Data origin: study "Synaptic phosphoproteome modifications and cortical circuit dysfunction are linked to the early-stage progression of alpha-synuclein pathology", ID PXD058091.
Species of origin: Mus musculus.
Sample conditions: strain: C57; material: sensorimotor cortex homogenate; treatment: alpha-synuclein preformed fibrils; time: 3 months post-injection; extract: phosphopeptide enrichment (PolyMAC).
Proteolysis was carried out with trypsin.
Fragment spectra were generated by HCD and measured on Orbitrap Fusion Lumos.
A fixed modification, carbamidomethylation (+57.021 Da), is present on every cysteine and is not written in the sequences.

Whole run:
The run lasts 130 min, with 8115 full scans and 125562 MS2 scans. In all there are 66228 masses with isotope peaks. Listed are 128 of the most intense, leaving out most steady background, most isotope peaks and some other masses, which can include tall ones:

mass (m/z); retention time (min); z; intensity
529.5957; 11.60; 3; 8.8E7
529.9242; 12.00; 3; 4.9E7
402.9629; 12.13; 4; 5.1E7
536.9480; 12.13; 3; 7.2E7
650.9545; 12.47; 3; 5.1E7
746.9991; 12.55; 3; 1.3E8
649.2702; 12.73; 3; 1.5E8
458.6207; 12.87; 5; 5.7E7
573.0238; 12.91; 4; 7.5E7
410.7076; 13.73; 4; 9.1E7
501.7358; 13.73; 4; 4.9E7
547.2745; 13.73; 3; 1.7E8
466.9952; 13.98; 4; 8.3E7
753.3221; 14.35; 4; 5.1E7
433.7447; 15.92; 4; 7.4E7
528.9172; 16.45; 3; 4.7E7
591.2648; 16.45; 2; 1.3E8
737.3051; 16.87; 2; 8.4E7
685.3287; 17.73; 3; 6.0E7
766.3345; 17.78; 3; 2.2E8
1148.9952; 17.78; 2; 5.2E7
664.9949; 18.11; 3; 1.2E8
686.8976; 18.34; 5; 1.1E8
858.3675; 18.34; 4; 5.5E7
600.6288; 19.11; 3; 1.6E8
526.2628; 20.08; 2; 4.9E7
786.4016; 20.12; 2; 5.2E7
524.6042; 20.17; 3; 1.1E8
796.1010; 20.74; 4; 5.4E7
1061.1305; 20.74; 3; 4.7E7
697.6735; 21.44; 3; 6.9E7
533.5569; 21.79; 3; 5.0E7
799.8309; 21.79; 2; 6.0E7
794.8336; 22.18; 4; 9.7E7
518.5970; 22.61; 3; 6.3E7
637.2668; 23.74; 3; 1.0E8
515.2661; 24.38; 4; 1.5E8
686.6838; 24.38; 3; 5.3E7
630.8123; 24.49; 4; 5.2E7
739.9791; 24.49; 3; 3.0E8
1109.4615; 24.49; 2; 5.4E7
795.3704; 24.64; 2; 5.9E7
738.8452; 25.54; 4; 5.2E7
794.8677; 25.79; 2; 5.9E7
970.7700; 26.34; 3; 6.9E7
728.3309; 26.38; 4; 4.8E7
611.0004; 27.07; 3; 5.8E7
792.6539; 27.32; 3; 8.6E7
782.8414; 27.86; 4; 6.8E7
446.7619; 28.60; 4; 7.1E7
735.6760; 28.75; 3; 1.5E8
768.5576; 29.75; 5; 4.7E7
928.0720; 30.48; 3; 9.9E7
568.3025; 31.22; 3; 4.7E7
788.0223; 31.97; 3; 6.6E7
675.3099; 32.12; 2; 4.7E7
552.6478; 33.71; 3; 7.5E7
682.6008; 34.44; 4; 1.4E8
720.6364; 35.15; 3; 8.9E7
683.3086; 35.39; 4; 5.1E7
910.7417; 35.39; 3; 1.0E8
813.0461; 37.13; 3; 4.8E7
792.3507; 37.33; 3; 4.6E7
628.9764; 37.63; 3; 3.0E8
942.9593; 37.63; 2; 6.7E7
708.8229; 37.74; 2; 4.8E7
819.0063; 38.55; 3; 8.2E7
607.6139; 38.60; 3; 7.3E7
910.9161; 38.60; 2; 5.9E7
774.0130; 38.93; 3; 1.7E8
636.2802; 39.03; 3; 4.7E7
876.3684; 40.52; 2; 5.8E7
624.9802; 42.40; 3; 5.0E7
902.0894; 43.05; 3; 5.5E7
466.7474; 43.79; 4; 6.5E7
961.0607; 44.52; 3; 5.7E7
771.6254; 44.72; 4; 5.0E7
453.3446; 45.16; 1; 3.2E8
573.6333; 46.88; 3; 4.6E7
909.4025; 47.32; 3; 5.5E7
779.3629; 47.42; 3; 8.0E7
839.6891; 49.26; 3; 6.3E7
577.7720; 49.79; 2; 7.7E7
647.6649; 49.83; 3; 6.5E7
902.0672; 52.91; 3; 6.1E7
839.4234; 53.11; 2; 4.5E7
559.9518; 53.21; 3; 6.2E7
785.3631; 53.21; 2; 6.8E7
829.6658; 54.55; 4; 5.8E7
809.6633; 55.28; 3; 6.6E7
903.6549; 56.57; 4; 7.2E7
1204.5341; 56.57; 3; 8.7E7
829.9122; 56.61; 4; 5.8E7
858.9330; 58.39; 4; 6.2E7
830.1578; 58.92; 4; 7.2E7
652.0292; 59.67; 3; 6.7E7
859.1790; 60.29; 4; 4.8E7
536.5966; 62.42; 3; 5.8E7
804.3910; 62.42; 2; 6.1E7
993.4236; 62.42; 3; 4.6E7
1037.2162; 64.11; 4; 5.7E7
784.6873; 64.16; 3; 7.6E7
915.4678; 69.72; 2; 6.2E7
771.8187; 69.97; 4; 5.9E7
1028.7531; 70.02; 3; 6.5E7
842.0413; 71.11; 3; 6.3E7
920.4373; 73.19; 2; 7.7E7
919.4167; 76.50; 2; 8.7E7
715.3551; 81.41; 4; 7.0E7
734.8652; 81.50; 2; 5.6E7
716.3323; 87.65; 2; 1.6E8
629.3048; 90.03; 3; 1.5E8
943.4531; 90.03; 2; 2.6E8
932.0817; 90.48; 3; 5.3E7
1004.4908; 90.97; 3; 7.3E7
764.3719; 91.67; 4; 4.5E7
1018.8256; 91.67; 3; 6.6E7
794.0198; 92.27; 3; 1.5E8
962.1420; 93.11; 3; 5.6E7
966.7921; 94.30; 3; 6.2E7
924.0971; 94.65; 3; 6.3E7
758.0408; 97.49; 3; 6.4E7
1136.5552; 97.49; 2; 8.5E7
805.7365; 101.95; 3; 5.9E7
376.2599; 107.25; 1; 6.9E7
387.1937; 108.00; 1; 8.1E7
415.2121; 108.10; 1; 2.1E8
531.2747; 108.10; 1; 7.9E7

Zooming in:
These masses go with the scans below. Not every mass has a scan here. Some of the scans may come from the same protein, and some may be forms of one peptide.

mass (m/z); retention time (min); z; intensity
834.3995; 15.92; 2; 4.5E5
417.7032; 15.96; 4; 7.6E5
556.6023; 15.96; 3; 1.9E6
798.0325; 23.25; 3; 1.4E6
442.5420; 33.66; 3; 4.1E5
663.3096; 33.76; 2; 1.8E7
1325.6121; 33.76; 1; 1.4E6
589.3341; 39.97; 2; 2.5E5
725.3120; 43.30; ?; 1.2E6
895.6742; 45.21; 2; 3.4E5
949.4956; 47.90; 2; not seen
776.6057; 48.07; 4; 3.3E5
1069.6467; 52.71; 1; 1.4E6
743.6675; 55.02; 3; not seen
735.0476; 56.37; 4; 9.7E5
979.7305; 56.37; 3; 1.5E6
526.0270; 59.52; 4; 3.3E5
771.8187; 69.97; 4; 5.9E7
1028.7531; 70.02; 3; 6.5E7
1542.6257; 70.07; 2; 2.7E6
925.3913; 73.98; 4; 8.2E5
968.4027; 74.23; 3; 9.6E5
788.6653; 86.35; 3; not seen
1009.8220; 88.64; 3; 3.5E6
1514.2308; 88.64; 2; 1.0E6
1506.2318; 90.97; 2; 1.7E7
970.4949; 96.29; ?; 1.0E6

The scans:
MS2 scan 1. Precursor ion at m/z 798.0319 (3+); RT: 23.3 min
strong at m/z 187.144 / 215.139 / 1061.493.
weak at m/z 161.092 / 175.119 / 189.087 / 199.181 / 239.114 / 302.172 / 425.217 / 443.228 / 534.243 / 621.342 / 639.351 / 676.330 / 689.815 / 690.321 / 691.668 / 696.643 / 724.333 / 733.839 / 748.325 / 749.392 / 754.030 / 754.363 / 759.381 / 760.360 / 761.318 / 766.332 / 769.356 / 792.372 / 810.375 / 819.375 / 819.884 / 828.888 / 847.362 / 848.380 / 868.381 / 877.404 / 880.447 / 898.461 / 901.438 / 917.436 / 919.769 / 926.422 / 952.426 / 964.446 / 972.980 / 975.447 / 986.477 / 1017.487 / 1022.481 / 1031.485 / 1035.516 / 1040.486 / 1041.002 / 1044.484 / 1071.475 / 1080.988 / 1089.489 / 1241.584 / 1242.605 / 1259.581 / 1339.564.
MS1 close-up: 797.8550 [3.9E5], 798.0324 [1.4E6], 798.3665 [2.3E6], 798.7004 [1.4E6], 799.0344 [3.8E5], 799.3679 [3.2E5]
What it could be:
1. TISSSSERGSS(ph)PTHSATPVHTSV (50%)
2. TISSSSERGS(ph)SPTHSATPVHTSV (15%)
3. TISS(ph)SSERGSSPTHSATPVHTSV (5%)
4. TISSS(ph)SERGSSPTHSATPVHTSV (5%)
Protein: Phosphatidylinositol-3-phosphate phosphatase MTMR1 (Mtmr1, Q9Z2C4), if the peptide is right
Fragment matches (top candidate): 187.144 a2 | 1061.493 b11-H3PO4 | 215.139 b2 | 443.228 y4 | 425.217 y4-H2O | 868.381 b17-H2O 2+ | 1089.489 y21 2+ | 239.114 int. TH | 639.351 y6 | 898.461 y9 | 1040.486 y21-H3PO4 2+ | 189.087 int. TS | 792.372 p-NH3 3+ | 975.447 b19 2+ | 621.342 y6-H2O | 1339.564 b13-H2O | 302.172 b3 | 1080.988 y21-NH3 2+ | 880.447 y9-H2O | 161.092 int. TS-CO | 1259.581 b13-H3PO4 | 1035.516 y10

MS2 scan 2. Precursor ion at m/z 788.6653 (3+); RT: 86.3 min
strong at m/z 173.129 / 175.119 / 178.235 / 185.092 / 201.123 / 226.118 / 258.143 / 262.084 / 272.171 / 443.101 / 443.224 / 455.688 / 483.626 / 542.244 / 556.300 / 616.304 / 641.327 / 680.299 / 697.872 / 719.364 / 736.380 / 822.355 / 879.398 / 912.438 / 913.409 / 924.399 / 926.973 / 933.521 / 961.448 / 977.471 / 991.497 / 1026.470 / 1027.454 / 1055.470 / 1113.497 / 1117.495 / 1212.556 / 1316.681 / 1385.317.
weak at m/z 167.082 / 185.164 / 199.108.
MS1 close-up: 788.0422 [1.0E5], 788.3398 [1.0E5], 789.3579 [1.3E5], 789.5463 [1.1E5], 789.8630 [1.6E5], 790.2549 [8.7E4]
What it could be:
1. CTT(ph)PPADSELVSFCYLHMR (95%)
Protein: Frmpd3 (Frmpd3, A0A3G0YW97)
Fragment matches: 1113.497 y8 | 961.448 y16 2+ | 879.398 y6 | 1212.556 y9 | 1026.470 y7 | 175.119 y1 | 443.101 b3 | 719.364 y5 | 262.084 b2 | 556.300 y4 | 443.224 y3

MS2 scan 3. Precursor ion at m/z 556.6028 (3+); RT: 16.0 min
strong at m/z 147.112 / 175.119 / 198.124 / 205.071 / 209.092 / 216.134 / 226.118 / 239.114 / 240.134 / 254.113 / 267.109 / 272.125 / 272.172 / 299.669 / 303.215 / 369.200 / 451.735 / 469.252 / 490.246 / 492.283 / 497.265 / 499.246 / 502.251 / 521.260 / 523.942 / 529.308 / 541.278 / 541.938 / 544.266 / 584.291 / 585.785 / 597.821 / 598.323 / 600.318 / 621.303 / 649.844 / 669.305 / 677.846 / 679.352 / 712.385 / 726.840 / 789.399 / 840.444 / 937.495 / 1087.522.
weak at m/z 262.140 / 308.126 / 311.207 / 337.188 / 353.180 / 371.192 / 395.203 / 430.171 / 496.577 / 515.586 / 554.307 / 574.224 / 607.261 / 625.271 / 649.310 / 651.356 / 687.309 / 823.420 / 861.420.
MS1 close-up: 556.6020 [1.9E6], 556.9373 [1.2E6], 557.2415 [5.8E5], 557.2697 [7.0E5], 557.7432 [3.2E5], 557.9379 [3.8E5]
What it could be:
1. SKLAT(ph)PEDKQDIDK (99%)
Protein: Septin-5 (Septin5, Q9Z2Q6)
Fragment matches: 585.785 y10-H3PO4 2+ | 523.942 p-H3PO4 3+ | 544.266 y9 2+ | 216.134 b2 | 621.303 y11-H3PO4 2+ | 1087.522 y9 | 147.112 y1 | 490.246 y4 | 726.840 y12 2+ | 677.846 y12-H3PO4 2+ | 198.124 b2-H2O | 311.207 b3-H2O | 861.420 y7 | 262.140 y2

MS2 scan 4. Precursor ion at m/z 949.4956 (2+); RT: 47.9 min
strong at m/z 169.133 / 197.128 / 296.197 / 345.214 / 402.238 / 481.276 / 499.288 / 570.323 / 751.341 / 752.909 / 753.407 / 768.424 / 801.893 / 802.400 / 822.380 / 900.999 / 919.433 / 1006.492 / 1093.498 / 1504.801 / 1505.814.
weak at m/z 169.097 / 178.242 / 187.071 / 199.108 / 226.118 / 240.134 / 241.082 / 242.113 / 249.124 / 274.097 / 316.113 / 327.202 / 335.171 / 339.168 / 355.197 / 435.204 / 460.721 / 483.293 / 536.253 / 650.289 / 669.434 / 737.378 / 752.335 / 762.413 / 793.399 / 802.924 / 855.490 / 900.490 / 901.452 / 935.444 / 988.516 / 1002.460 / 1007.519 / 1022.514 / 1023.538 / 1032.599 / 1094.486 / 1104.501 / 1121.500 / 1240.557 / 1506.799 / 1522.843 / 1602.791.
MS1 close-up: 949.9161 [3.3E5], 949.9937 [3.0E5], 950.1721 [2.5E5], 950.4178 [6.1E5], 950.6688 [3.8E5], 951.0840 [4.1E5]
What it could be:
1. PVVPGSLKGQS(ph)PTAPGPTK (85%)
Protein: Microtubule-associated protein 6 (Map6, Q7TSJ2)
Fragment matches: 499.288 y5 | 197.128 b2 | 169.133 a2 | 753.407 y16-H3PO4 2+ isotope | 768.424 y8 | 296.197 b3 | 752.909 y16-H3PO4 2+ | 1505.814 y16-H3PO4 isotope | 481.276 y5-H2O | 802.400 y16 2+ isotope | 1504.801 y16-H3PO4 | 801.893 y16 2+ | 570.323 y6 | 345.214 y3 | 402.238 y4 | 169.097 int. AP | 242.113 int. PGS | 226.118 int. APG | 355.197 int. PGSL | 483.293 int. PGSLK | 327.202 y3-H2O | 1602.791 y16 | 1022.514 y11-H3PO4 | 199.108 int. PT

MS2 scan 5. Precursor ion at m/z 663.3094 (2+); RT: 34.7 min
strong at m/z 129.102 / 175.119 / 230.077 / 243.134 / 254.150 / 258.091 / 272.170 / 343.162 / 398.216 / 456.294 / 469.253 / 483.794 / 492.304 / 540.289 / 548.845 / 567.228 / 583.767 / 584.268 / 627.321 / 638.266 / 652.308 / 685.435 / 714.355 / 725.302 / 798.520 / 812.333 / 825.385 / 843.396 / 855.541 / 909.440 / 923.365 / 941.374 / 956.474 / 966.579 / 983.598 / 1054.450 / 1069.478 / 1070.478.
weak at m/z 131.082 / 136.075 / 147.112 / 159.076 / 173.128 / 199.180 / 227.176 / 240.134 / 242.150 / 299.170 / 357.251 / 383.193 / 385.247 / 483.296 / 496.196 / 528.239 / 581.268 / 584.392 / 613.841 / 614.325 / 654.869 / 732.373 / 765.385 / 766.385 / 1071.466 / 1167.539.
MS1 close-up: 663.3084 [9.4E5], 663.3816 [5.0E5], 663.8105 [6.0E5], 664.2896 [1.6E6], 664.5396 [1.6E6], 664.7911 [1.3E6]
What it could be:
1. ASLLESSAAGS(ph)PR (99%)
Protein: A-kinase anchor protein 5 (Akap5, D3YVF0)
Fragment matches: 254.150 b3-H2O | 272.170 y2 | 714.355 y8-H3PO4 | 843.396 y9-H3PO4 | 812.333 y8 | 584.268 y11 2+ | 175.119 y1 | 956.474 b11-H3PO4 | 398.216 y4-H3PO4 | 941.374 y9 | 627.321 y7-H3PO4 | 725.302 y7 | 469.253 y5-H3PO4 | 923.365 y9-H2O | 540.289 y6-H3PO4 | 638.266 y6 | 1054.450 b11 | 567.228 y5 | 243.134 int. LE | 496.196 y4 | 199.180 int. LL-CO | 1167.539 y11 | 385.247 b4 | 159.076 b2 | 357.251 a4 | 131.082 a2 | 614.325 p-H3PO4 2+ | 227.176 int. LL

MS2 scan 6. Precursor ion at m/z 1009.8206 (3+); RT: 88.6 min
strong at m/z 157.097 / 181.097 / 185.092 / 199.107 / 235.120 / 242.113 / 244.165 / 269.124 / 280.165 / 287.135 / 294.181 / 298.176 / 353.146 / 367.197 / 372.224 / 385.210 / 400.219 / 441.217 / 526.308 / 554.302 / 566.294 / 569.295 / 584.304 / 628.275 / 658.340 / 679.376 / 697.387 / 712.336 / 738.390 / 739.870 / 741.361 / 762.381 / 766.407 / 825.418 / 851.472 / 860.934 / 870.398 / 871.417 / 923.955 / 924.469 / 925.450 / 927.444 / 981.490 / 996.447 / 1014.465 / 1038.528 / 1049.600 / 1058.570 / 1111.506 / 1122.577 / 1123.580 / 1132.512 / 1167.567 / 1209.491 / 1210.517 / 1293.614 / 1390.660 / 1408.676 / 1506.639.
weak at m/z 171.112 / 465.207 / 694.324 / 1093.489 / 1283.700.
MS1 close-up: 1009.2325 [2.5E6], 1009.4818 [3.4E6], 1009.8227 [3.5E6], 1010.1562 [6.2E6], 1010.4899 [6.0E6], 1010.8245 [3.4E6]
What it could be:
1. GTQLPTVSPSPPVM(ox)IPTVPHTEYIEGS(ph)P (90%)
Protein: Microtubule-associated protein 6 (Map6, Q7TSJ2)
Fragment matches: 269.124 b3-H2O | 242.113 y3-H3PO4 | 287.135 b3 | 1111.506 y10-H3PO4 | 1408.676 y13-H3PO4 | 185.092 y2-H3PO4 | 441.217 int. PPVM(ox) | 679.376 b7-H2O | 400.219 b4 | 981.490 y18-H3PO4 2+ | 697.387 b7 | 554.302 int. PPVM(ox)I | 280.165 int. PTV-H2O | 741.361 int. PHTEYI | 294.181 int. PPV | 298.176 int. PTV | 1209.491 y10 | 385.210 int. PTVS | 1506.639 y13 | 628.275 int. PHTEY | 372.224 a4 | 569.295 int. PTVSPS | 766.407 b8-H2O | 1014.465 y9-H3PO4 | 465.207 int. PHTE

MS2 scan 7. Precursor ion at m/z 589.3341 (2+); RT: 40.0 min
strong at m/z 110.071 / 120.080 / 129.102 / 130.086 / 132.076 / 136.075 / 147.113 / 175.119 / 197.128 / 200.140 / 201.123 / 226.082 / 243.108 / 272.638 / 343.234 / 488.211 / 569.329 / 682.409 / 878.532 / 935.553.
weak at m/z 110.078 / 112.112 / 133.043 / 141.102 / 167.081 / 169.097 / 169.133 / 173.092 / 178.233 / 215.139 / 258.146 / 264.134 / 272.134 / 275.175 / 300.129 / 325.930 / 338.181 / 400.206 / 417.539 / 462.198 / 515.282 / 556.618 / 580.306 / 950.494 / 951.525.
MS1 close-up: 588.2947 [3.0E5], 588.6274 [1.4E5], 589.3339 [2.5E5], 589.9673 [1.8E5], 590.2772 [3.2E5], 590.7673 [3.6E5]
What it could be:
1. NQGPVIPEPVK (99%)
Protein: Microtubule-associated protein 6 (Map6, Q7TSJ2)
Fragment matches: 569.329 y5 | 129.102 y1-H2O | 935.553 y9 | 243.108 b2 | 343.234 y3 | 878.532 y8 | 147.113 y1 | 226.082 b2-NH3 | 682.409 y6 | 197.128 int. PV | 130.086 y1-NH3 | 272.134 a3 | 300.129 b3 | 169.133 int. PV-CO

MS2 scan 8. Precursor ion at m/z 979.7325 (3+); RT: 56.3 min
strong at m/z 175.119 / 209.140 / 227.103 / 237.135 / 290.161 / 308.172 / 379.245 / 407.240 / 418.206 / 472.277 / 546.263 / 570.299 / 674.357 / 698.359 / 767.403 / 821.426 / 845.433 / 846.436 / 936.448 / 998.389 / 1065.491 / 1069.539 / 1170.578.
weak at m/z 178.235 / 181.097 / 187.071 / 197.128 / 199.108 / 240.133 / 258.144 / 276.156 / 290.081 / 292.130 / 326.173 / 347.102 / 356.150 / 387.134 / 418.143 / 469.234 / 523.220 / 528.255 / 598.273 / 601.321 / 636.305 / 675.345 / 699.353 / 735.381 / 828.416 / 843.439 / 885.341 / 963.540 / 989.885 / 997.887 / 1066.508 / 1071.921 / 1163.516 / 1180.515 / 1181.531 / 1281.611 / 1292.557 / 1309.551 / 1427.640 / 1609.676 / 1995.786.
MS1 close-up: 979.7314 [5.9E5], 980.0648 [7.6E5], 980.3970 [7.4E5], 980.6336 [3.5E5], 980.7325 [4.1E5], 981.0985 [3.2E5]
What it could be:
1. GIHVYQFPECDS(ph)DEDEDFKQQDR (99%)
Protein: Septin-5 (Septin5, Q9Z2Q6)
Fragment matches: 308.172 b3 | 407.240 b4 | 290.161 b3-H2O | 546.263 y4 | 175.119 y1 | 821.426 y6 | 674.357 y5 | 209.140 int. HV-CO | 418.206 y3 | 1065.491 y8 | 936.448 y7 | 570.299 b5 | 698.359 b6 | 227.103 int. PE | 379.245 a4 | 237.135 int. HV | 845.433 b7 | 1180.515 y9 | 292.130 int. YQ | 199.108 int. PE-CO | 997.887 y16-H3PO4 2+ | 387.134 int. PEC | 290.081 int. EC | 528.255 y4-H2O | 1309.551 y10 | 1292.557 y10-NH3 | 1163.516 y9-NH3 | 828.416 b7-NH3

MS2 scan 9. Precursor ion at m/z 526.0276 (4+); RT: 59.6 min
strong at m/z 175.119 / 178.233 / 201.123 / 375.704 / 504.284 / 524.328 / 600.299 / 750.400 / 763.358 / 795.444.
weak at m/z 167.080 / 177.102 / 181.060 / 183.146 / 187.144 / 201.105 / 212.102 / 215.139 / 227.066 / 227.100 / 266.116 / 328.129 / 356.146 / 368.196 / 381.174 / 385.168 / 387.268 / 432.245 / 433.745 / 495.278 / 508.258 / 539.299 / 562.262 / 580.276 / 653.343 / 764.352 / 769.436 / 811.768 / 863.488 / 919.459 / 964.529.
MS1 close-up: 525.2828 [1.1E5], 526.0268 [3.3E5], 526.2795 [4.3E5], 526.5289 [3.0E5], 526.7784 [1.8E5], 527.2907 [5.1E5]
What it could be:
1. DIDKQYVGFATLPNQVHR (99%)
Protein: Septin-5 (Septin5, Q9Z2Q6)
Fragment matches: 750.400 y6 | 375.704 y6 2+ | 763.358 b6 | 201.123 a2 | 175.119 y1 | 600.299 b5 | 432.245 y7 2+ | 964.529 y8 | 653.343 y5 | 539.299 y4 | 187.144 int. TL-CO | 919.459 b8 | 863.488 y7 | 212.102 int. PN | 215.139 int. TL

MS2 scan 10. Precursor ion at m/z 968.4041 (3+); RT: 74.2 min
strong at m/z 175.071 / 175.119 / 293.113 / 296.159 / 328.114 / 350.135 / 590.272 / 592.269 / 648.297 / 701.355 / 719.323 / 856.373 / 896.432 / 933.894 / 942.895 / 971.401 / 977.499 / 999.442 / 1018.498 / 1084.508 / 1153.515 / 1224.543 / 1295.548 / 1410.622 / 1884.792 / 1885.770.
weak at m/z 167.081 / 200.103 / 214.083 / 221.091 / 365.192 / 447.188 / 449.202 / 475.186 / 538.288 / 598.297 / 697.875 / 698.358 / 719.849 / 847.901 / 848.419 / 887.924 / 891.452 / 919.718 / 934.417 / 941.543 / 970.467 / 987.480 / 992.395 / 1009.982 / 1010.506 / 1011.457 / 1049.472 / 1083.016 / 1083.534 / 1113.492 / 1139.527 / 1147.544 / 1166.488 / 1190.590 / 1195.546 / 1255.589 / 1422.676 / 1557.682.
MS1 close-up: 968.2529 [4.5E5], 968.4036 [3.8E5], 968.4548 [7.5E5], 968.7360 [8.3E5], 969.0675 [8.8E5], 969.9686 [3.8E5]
What it could be:
1. SSGQGYEVIPDDFDAAS(ph)LDHEPCASR (99%)
Protein: Frmpd3 (Frmpd3, A0A3G0YW97)
Fragment matches: 942.895 y17-H3PO4 2+ | 590.272 y5 | 1018.498 b10 | 856.373 y7 | 1224.543 y11-H3PO4 | 719.323 y6 | 328.114 int. PDD | 175.119 y1 | 1153.515 y10-H3PO4 | 350.135 int. GYE | 648.297 y12-H3PO4 2+ | 999.442 y18-H3PO4 2+ | 1410.622 y13-H3PO4 | 971.401 y8 | 1884.792 y17-H3PO4 | 293.113 int. YE | 175.071 b2 | 221.091 int. GY | 449.202 int. GYEV | 1557.682 y14-H3PO4 | 1113.492 y20-H3PO4 2+ | 475.186 int. PDDF | 214.083 b3-H2O

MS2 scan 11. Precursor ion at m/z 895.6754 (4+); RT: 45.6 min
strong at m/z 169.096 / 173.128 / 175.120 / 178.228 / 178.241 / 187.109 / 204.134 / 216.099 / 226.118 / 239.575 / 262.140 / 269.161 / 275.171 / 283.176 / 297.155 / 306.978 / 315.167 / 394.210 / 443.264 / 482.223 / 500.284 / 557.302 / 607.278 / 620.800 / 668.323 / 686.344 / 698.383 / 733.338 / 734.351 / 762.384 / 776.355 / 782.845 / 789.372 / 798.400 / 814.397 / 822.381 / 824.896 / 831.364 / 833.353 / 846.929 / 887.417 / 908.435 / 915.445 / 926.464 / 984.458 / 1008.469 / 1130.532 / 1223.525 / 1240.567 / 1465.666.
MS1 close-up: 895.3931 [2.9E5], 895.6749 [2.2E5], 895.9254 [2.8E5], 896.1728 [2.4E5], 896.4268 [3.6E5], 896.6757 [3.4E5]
What it could be:
1. AGPAWMVTRS(ph)EGHEEKPLPPAQSQTQEGGPAAGK (55%)
2. AGPAWMVT(ph)RSEGHEEKPLPPAQSQTQEGGPAAGK (30%)
Protein: Microtubule-associated protein 6 (Map6, Q7TSJ2)
Fragment matches (top candidate): 226.118 b3 | 915.445 y10 | 1240.567 y13-H2O | 557.302 y7 | 443.264 y5 | 686.344 y8 | 814.397 b8 | 204.134 y2 | 297.155 b4 | 275.171 y3 | 762.384 y16 2+ | 500.284 y6 | 1130.532 y12 | 1008.469 b27 3+ | 394.210 int. PPAQ | 620.800 y13-H2O 2+ | 269.161 a4 | 216.099 int. QS | 169.096 int. PA | 187.109 y2-NH3

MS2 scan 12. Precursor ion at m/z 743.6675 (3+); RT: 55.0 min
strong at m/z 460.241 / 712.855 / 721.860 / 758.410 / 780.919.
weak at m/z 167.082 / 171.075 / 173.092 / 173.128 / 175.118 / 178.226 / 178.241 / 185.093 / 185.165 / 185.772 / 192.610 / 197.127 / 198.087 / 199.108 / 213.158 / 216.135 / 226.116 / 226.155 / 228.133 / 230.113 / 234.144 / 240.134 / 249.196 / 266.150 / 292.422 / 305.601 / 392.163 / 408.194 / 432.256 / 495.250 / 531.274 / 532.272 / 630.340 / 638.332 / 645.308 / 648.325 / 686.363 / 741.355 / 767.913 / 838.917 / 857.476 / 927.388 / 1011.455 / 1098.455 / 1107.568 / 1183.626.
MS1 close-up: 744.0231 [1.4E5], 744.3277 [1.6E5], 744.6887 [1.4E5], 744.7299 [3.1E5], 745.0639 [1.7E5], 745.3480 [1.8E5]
What it could be:
1. CAES(ph)PTLGEPSYVQVAPESK (75%)
2. CAESPT(ph)LGEPSYVQVAPESK (10%)
Protein: Frmpd3 (Frmpd3, A0A3G0YW97)
Fragment matches (top candidate): 460.241 y4 | 758.410 y7 | 927.388 b9-H3PO4 | 1107.568 y10 | 857.476 y8 | 234.144 y2 | 630.340 y6 | 531.274 y5 | 216.135 y2-H2O | 173.092 y3-H2O 2+

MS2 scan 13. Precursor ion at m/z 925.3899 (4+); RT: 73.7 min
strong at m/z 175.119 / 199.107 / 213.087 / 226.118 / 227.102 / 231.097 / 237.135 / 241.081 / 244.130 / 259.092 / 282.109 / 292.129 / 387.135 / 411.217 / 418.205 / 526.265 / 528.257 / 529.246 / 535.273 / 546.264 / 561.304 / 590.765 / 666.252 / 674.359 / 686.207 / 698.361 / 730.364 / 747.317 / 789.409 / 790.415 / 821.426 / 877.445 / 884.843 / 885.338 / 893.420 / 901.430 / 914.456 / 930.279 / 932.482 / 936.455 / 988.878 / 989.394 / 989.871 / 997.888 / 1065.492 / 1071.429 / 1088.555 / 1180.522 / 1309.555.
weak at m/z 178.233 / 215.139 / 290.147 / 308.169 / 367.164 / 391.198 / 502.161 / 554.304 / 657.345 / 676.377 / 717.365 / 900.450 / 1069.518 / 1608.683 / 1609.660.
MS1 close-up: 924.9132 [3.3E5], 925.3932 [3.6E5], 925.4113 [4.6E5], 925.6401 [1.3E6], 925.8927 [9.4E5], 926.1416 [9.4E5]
Relative to scan 8, this peptide measures about 761.35 Da heavier. Shared peaks include scan 8's y3, y4, y5, y6, y7, y8, y9 and y10. Moved by the same mass: that scan's b3 to 1069.518 (b9 here).
What it could be:
1. EEIDKFGIHVYQFPECDS(ph)DEDEDFKQQDR (99%)
Protein: Septin-5 (Septin5, Q9Z2Q6)
Fragment matches: 546.264 y4 | 821.426 y6 | 997.888 y16-H3PO4 2+ | 259.092 b2 | 175.119 y1 | 231.097 a2 | 674.359 y5 | 936.455 y7 | 1065.492 y8 | 418.205 y3 | 227.102 int. PE | 526.265 b9-H2O 2+ | 241.081 b2-H2O | 1180.522 y9 | 535.273 b9 2+ | 885.338 y14-H3PO4 2+ isotope | 1309.555 y10 | 292.129 int. YQ | 199.107 int. PE-CO | 411.217 y6 2+ | 387.135 int. PEC | 244.130 int. DK | 590.765 y9 2+ | 914.456 b8-H2O | 884.843 y14-H3PO4 2+ | 730.364 b12 2+ | 932.482 b8 | 237.135 int. HV | 528.257 y4-H2O | 747.317 y12-H3PO4 2+ | 502.161 int. PECD | 391.198 int. DKF | 290.147 y2 | 308.169 int. GIH | 1069.518 b9

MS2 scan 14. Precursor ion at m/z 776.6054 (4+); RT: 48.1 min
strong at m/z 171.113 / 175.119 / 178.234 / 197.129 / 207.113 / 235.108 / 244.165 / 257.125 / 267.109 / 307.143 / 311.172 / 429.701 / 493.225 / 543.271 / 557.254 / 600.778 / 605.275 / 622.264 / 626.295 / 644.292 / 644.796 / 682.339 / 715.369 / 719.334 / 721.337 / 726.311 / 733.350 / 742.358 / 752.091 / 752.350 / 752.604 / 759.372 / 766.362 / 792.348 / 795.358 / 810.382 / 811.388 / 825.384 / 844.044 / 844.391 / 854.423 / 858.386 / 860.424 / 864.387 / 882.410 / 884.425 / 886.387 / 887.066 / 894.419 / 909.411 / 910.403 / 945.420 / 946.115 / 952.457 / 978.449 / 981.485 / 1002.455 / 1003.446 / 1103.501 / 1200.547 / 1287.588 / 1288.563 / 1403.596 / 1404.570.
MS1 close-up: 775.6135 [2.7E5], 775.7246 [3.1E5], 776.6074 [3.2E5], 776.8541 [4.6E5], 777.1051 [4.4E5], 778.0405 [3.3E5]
What it could be:
1. VAGGASASSRHPSIET(ph)LDSPTGSHVEWCK (65%)
2. VAGGASASSRHPS(ph)IETLDSPTGSHVEWCK (10%)
Protein: Phosphatidylinositol-3-phosphate phosphatase MTMR1 (Mtmr1, Q9Z2C4), if the peptide is right
Fragment matches (top candidate): 1200.547 y10 | 171.113 b2 | 600.778 y10 2+ | 307.143 y2 | 493.225 y3 | 1103.501 y9 | 1287.588 y11 | 644.796 y11 2+ isotope | 981.485 b11 | 622.264 y4 | 858.386 y6 | 721.337 y5 | 644.292 y11 2+ | 978.449 y27 3+ | 945.420 y7 | 1002.455 y8 | 257.125 int. AGGA | 429.701 y6 2+ | 864.387 y15-H3PO4 2+

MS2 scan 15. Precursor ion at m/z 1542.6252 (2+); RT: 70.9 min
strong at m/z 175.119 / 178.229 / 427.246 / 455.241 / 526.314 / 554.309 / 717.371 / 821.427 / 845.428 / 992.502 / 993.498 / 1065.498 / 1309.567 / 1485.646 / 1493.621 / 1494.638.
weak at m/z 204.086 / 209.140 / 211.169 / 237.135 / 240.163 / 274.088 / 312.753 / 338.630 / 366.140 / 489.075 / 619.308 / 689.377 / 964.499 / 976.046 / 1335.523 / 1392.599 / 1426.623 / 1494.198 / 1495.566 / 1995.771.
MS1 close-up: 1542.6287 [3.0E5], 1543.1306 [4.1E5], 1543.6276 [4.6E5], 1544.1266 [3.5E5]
Relative to scan 8, the neutral mass is about 147.06 Da heavier. Shared peaks include that scan's y1, y6, y8 and y10. Moved by the same mass: that scan's b3 to 455.241 (b4 here), b4 to 554.309 (b5 here), b5 to 717.371 (b6 here), b6 to 845.428 (b7 here), b7 to 992.502 (b8 here).
What it could be:
1. FGIHVYQFPECDS(ph)DEDEDFKQQDR (90%)
Protein: Septin-5 (Septin5, Q9Z2Q6)
Fragment matches: 554.309 b5 | 821.427 y6 | 526.314 a5 | 455.241 b4 | 845.428 b7 | 175.119 y1 | 992.502 b8 | 427.246 a4 | 717.371 b6 | 1309.567 y10 | 1065.498 y8 | 964.499 a8 | 237.135 int. HV | 689.377 a6 | 209.140 int. HV-CO

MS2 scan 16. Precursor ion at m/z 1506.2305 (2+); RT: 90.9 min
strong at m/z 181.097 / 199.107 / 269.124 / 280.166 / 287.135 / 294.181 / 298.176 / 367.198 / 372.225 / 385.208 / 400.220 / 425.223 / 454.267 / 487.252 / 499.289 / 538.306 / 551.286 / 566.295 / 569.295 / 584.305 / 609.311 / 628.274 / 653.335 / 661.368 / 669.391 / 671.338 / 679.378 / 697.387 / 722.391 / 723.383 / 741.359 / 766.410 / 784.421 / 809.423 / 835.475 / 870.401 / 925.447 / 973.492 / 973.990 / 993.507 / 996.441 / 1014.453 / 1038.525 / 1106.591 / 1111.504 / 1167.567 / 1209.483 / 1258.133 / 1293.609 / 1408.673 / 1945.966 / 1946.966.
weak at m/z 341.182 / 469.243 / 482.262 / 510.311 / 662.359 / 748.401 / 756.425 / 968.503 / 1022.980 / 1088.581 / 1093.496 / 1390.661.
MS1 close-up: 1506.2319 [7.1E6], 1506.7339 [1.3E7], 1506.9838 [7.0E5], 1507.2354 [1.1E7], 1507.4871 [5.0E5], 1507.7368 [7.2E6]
Compared with scan 6, the neutral mass is about 15.99 Da lighter. The peaks in common include scan 6's b3, b4, b7 and y10.
What it could be:
1. GTQLPTVSPSPPVMIPTVPHT(ph)EYIEGSP (65%)
2. GTQLPTVSPSPPVMIPTVPHTEYIEGS(ph)P (25%)
Protein: Microtubule-associated protein 6 (Map6, Q7TSJ2)
Fragment matches (top candidate): 1111.504 y10-H3PO4 | 1408.673 y13-H3PO4 | 269.124 b3-H2O | 287.135 b3 | 679.378 b7-H2O | 1209.483 y10 | 400.220 b4 | 538.306 int. PPVMI | 385.208 int. PTVS | 697.387 b7 | 766.410 b8-H2O | 569.295 int. PTVSPS | 280.166 int. PTV-H2O | 1946.966 y18-H3PO4 isotope | 784.421 b8 | 669.391 a7 | 425.223 int. PPVM | 973.990 y18-H3PO4 2+ isotope | 294.181 int. PPV | 298.176 int. PTV | 609.311 int. PSPPVM | 372.225 a4 | 1945.966 y18-H3PO4 | 1014.453 y9-H3PO4 | 973.492 y18-H3PO4 2+ | 482.262 int. PTVSP | 756.425 a8 | 968.503 b10

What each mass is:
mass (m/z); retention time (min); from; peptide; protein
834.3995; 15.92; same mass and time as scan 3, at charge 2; SKLAT(ph)PEDKQDIDK; Septin5
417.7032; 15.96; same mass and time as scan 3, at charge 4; SKLAT(ph)PEDKQDIDK; Septin5
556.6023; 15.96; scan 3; SKLAT(ph)PEDKQDIDK; Septin5
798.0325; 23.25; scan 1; TISSSSERGSS(ph)PTHSATPVHTSV (uncertain); Mtmr1, if the peptide is right
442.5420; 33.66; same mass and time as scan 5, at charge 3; ASLLESSAAGS(ph)PR; Akap5
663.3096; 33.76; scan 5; ASLLESSAAGS(ph)PR; Akap5
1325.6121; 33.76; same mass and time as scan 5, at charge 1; ASLLESSAAGS(ph)PR; Akap5
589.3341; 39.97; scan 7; NQGPVIPEPVK; Map6
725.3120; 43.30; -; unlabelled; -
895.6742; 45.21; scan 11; AGPAWMVTRS(ph)EGHEEKPLPPAQSQTQEGGPAAGK (site uncertain); Map6
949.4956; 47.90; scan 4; PVVPGSLKGQS(ph)PTAPGPTK; Map6
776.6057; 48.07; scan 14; VAGGASASSRHPSIET(ph)LDSPTGSHVEWCK (uncertain); Mtmr1, if the peptide is right
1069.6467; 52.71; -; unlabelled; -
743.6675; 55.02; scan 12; CAES(ph)PTLGEPSYVQVAPESK (site uncertain); Frmpd3
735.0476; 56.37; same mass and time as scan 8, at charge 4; GIHVYQFPECDS(ph)DEDEDFKQQDR; Septin5
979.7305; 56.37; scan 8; GIHVYQFPECDS(ph)DEDEDFKQQDR; Septin5
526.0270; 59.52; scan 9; DIDKQYVGFATLPNQVHR; Septin5
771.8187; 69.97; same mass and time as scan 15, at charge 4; FGIHVYQFPECDS(ph)DEDEDFKQQDR; Septin5
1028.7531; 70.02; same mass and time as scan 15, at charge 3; FGIHVYQFPECDS(ph)DEDEDFKQQDR; Septin5
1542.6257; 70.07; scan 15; FGIHVYQFPECDS(ph)DEDEDFKQQDR; Septin5
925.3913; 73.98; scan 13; EEIDKFGIHVYQFPECDS(ph)DEDEDFKQQDR; Septin5
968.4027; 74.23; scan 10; SSGQGYEVIPDDFDAAS(ph)LDHEPCASR; Frmpd3
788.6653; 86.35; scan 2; CTT(ph)PPADSELVSFCYLHMR; Frmpd3
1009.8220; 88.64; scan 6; GTQLPTVSPSPPVM(ox)IPTVPHTEYIEGS(ph)P; Map6
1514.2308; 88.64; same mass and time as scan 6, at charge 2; GTQLPTVSPSPPVM(ox)IPTVPHTEYIEGS(ph)P; Map6
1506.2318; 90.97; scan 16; GTQLPTVSPSPPVMIPTVPHT(ph)EYIEGSP (site uncertain); Map6
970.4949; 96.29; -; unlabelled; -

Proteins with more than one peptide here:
- Scans 2, 10 and 12: 3 peptides of Frmpd3 (Frmpd3, A0A3G0YW97). These scans cover residues 519-537, 571-596 and 1450-1469 of its 1777 residues.
- Scans 3, 8, 9, 13 and 15: 5 peptides of Septin-5 (Septin5, Q9Z2Q6). These scans cover residues 9-36 and 208-236 of its 369 residues.
- Scans 4, 6, 7, 11 and 16: 4 peptides of Microtubule-associated protein 6 (Map6, Q7TSJ2). These scans cover residues 285-318, 622-640, 797-807 and 879-906 of its 906 residues.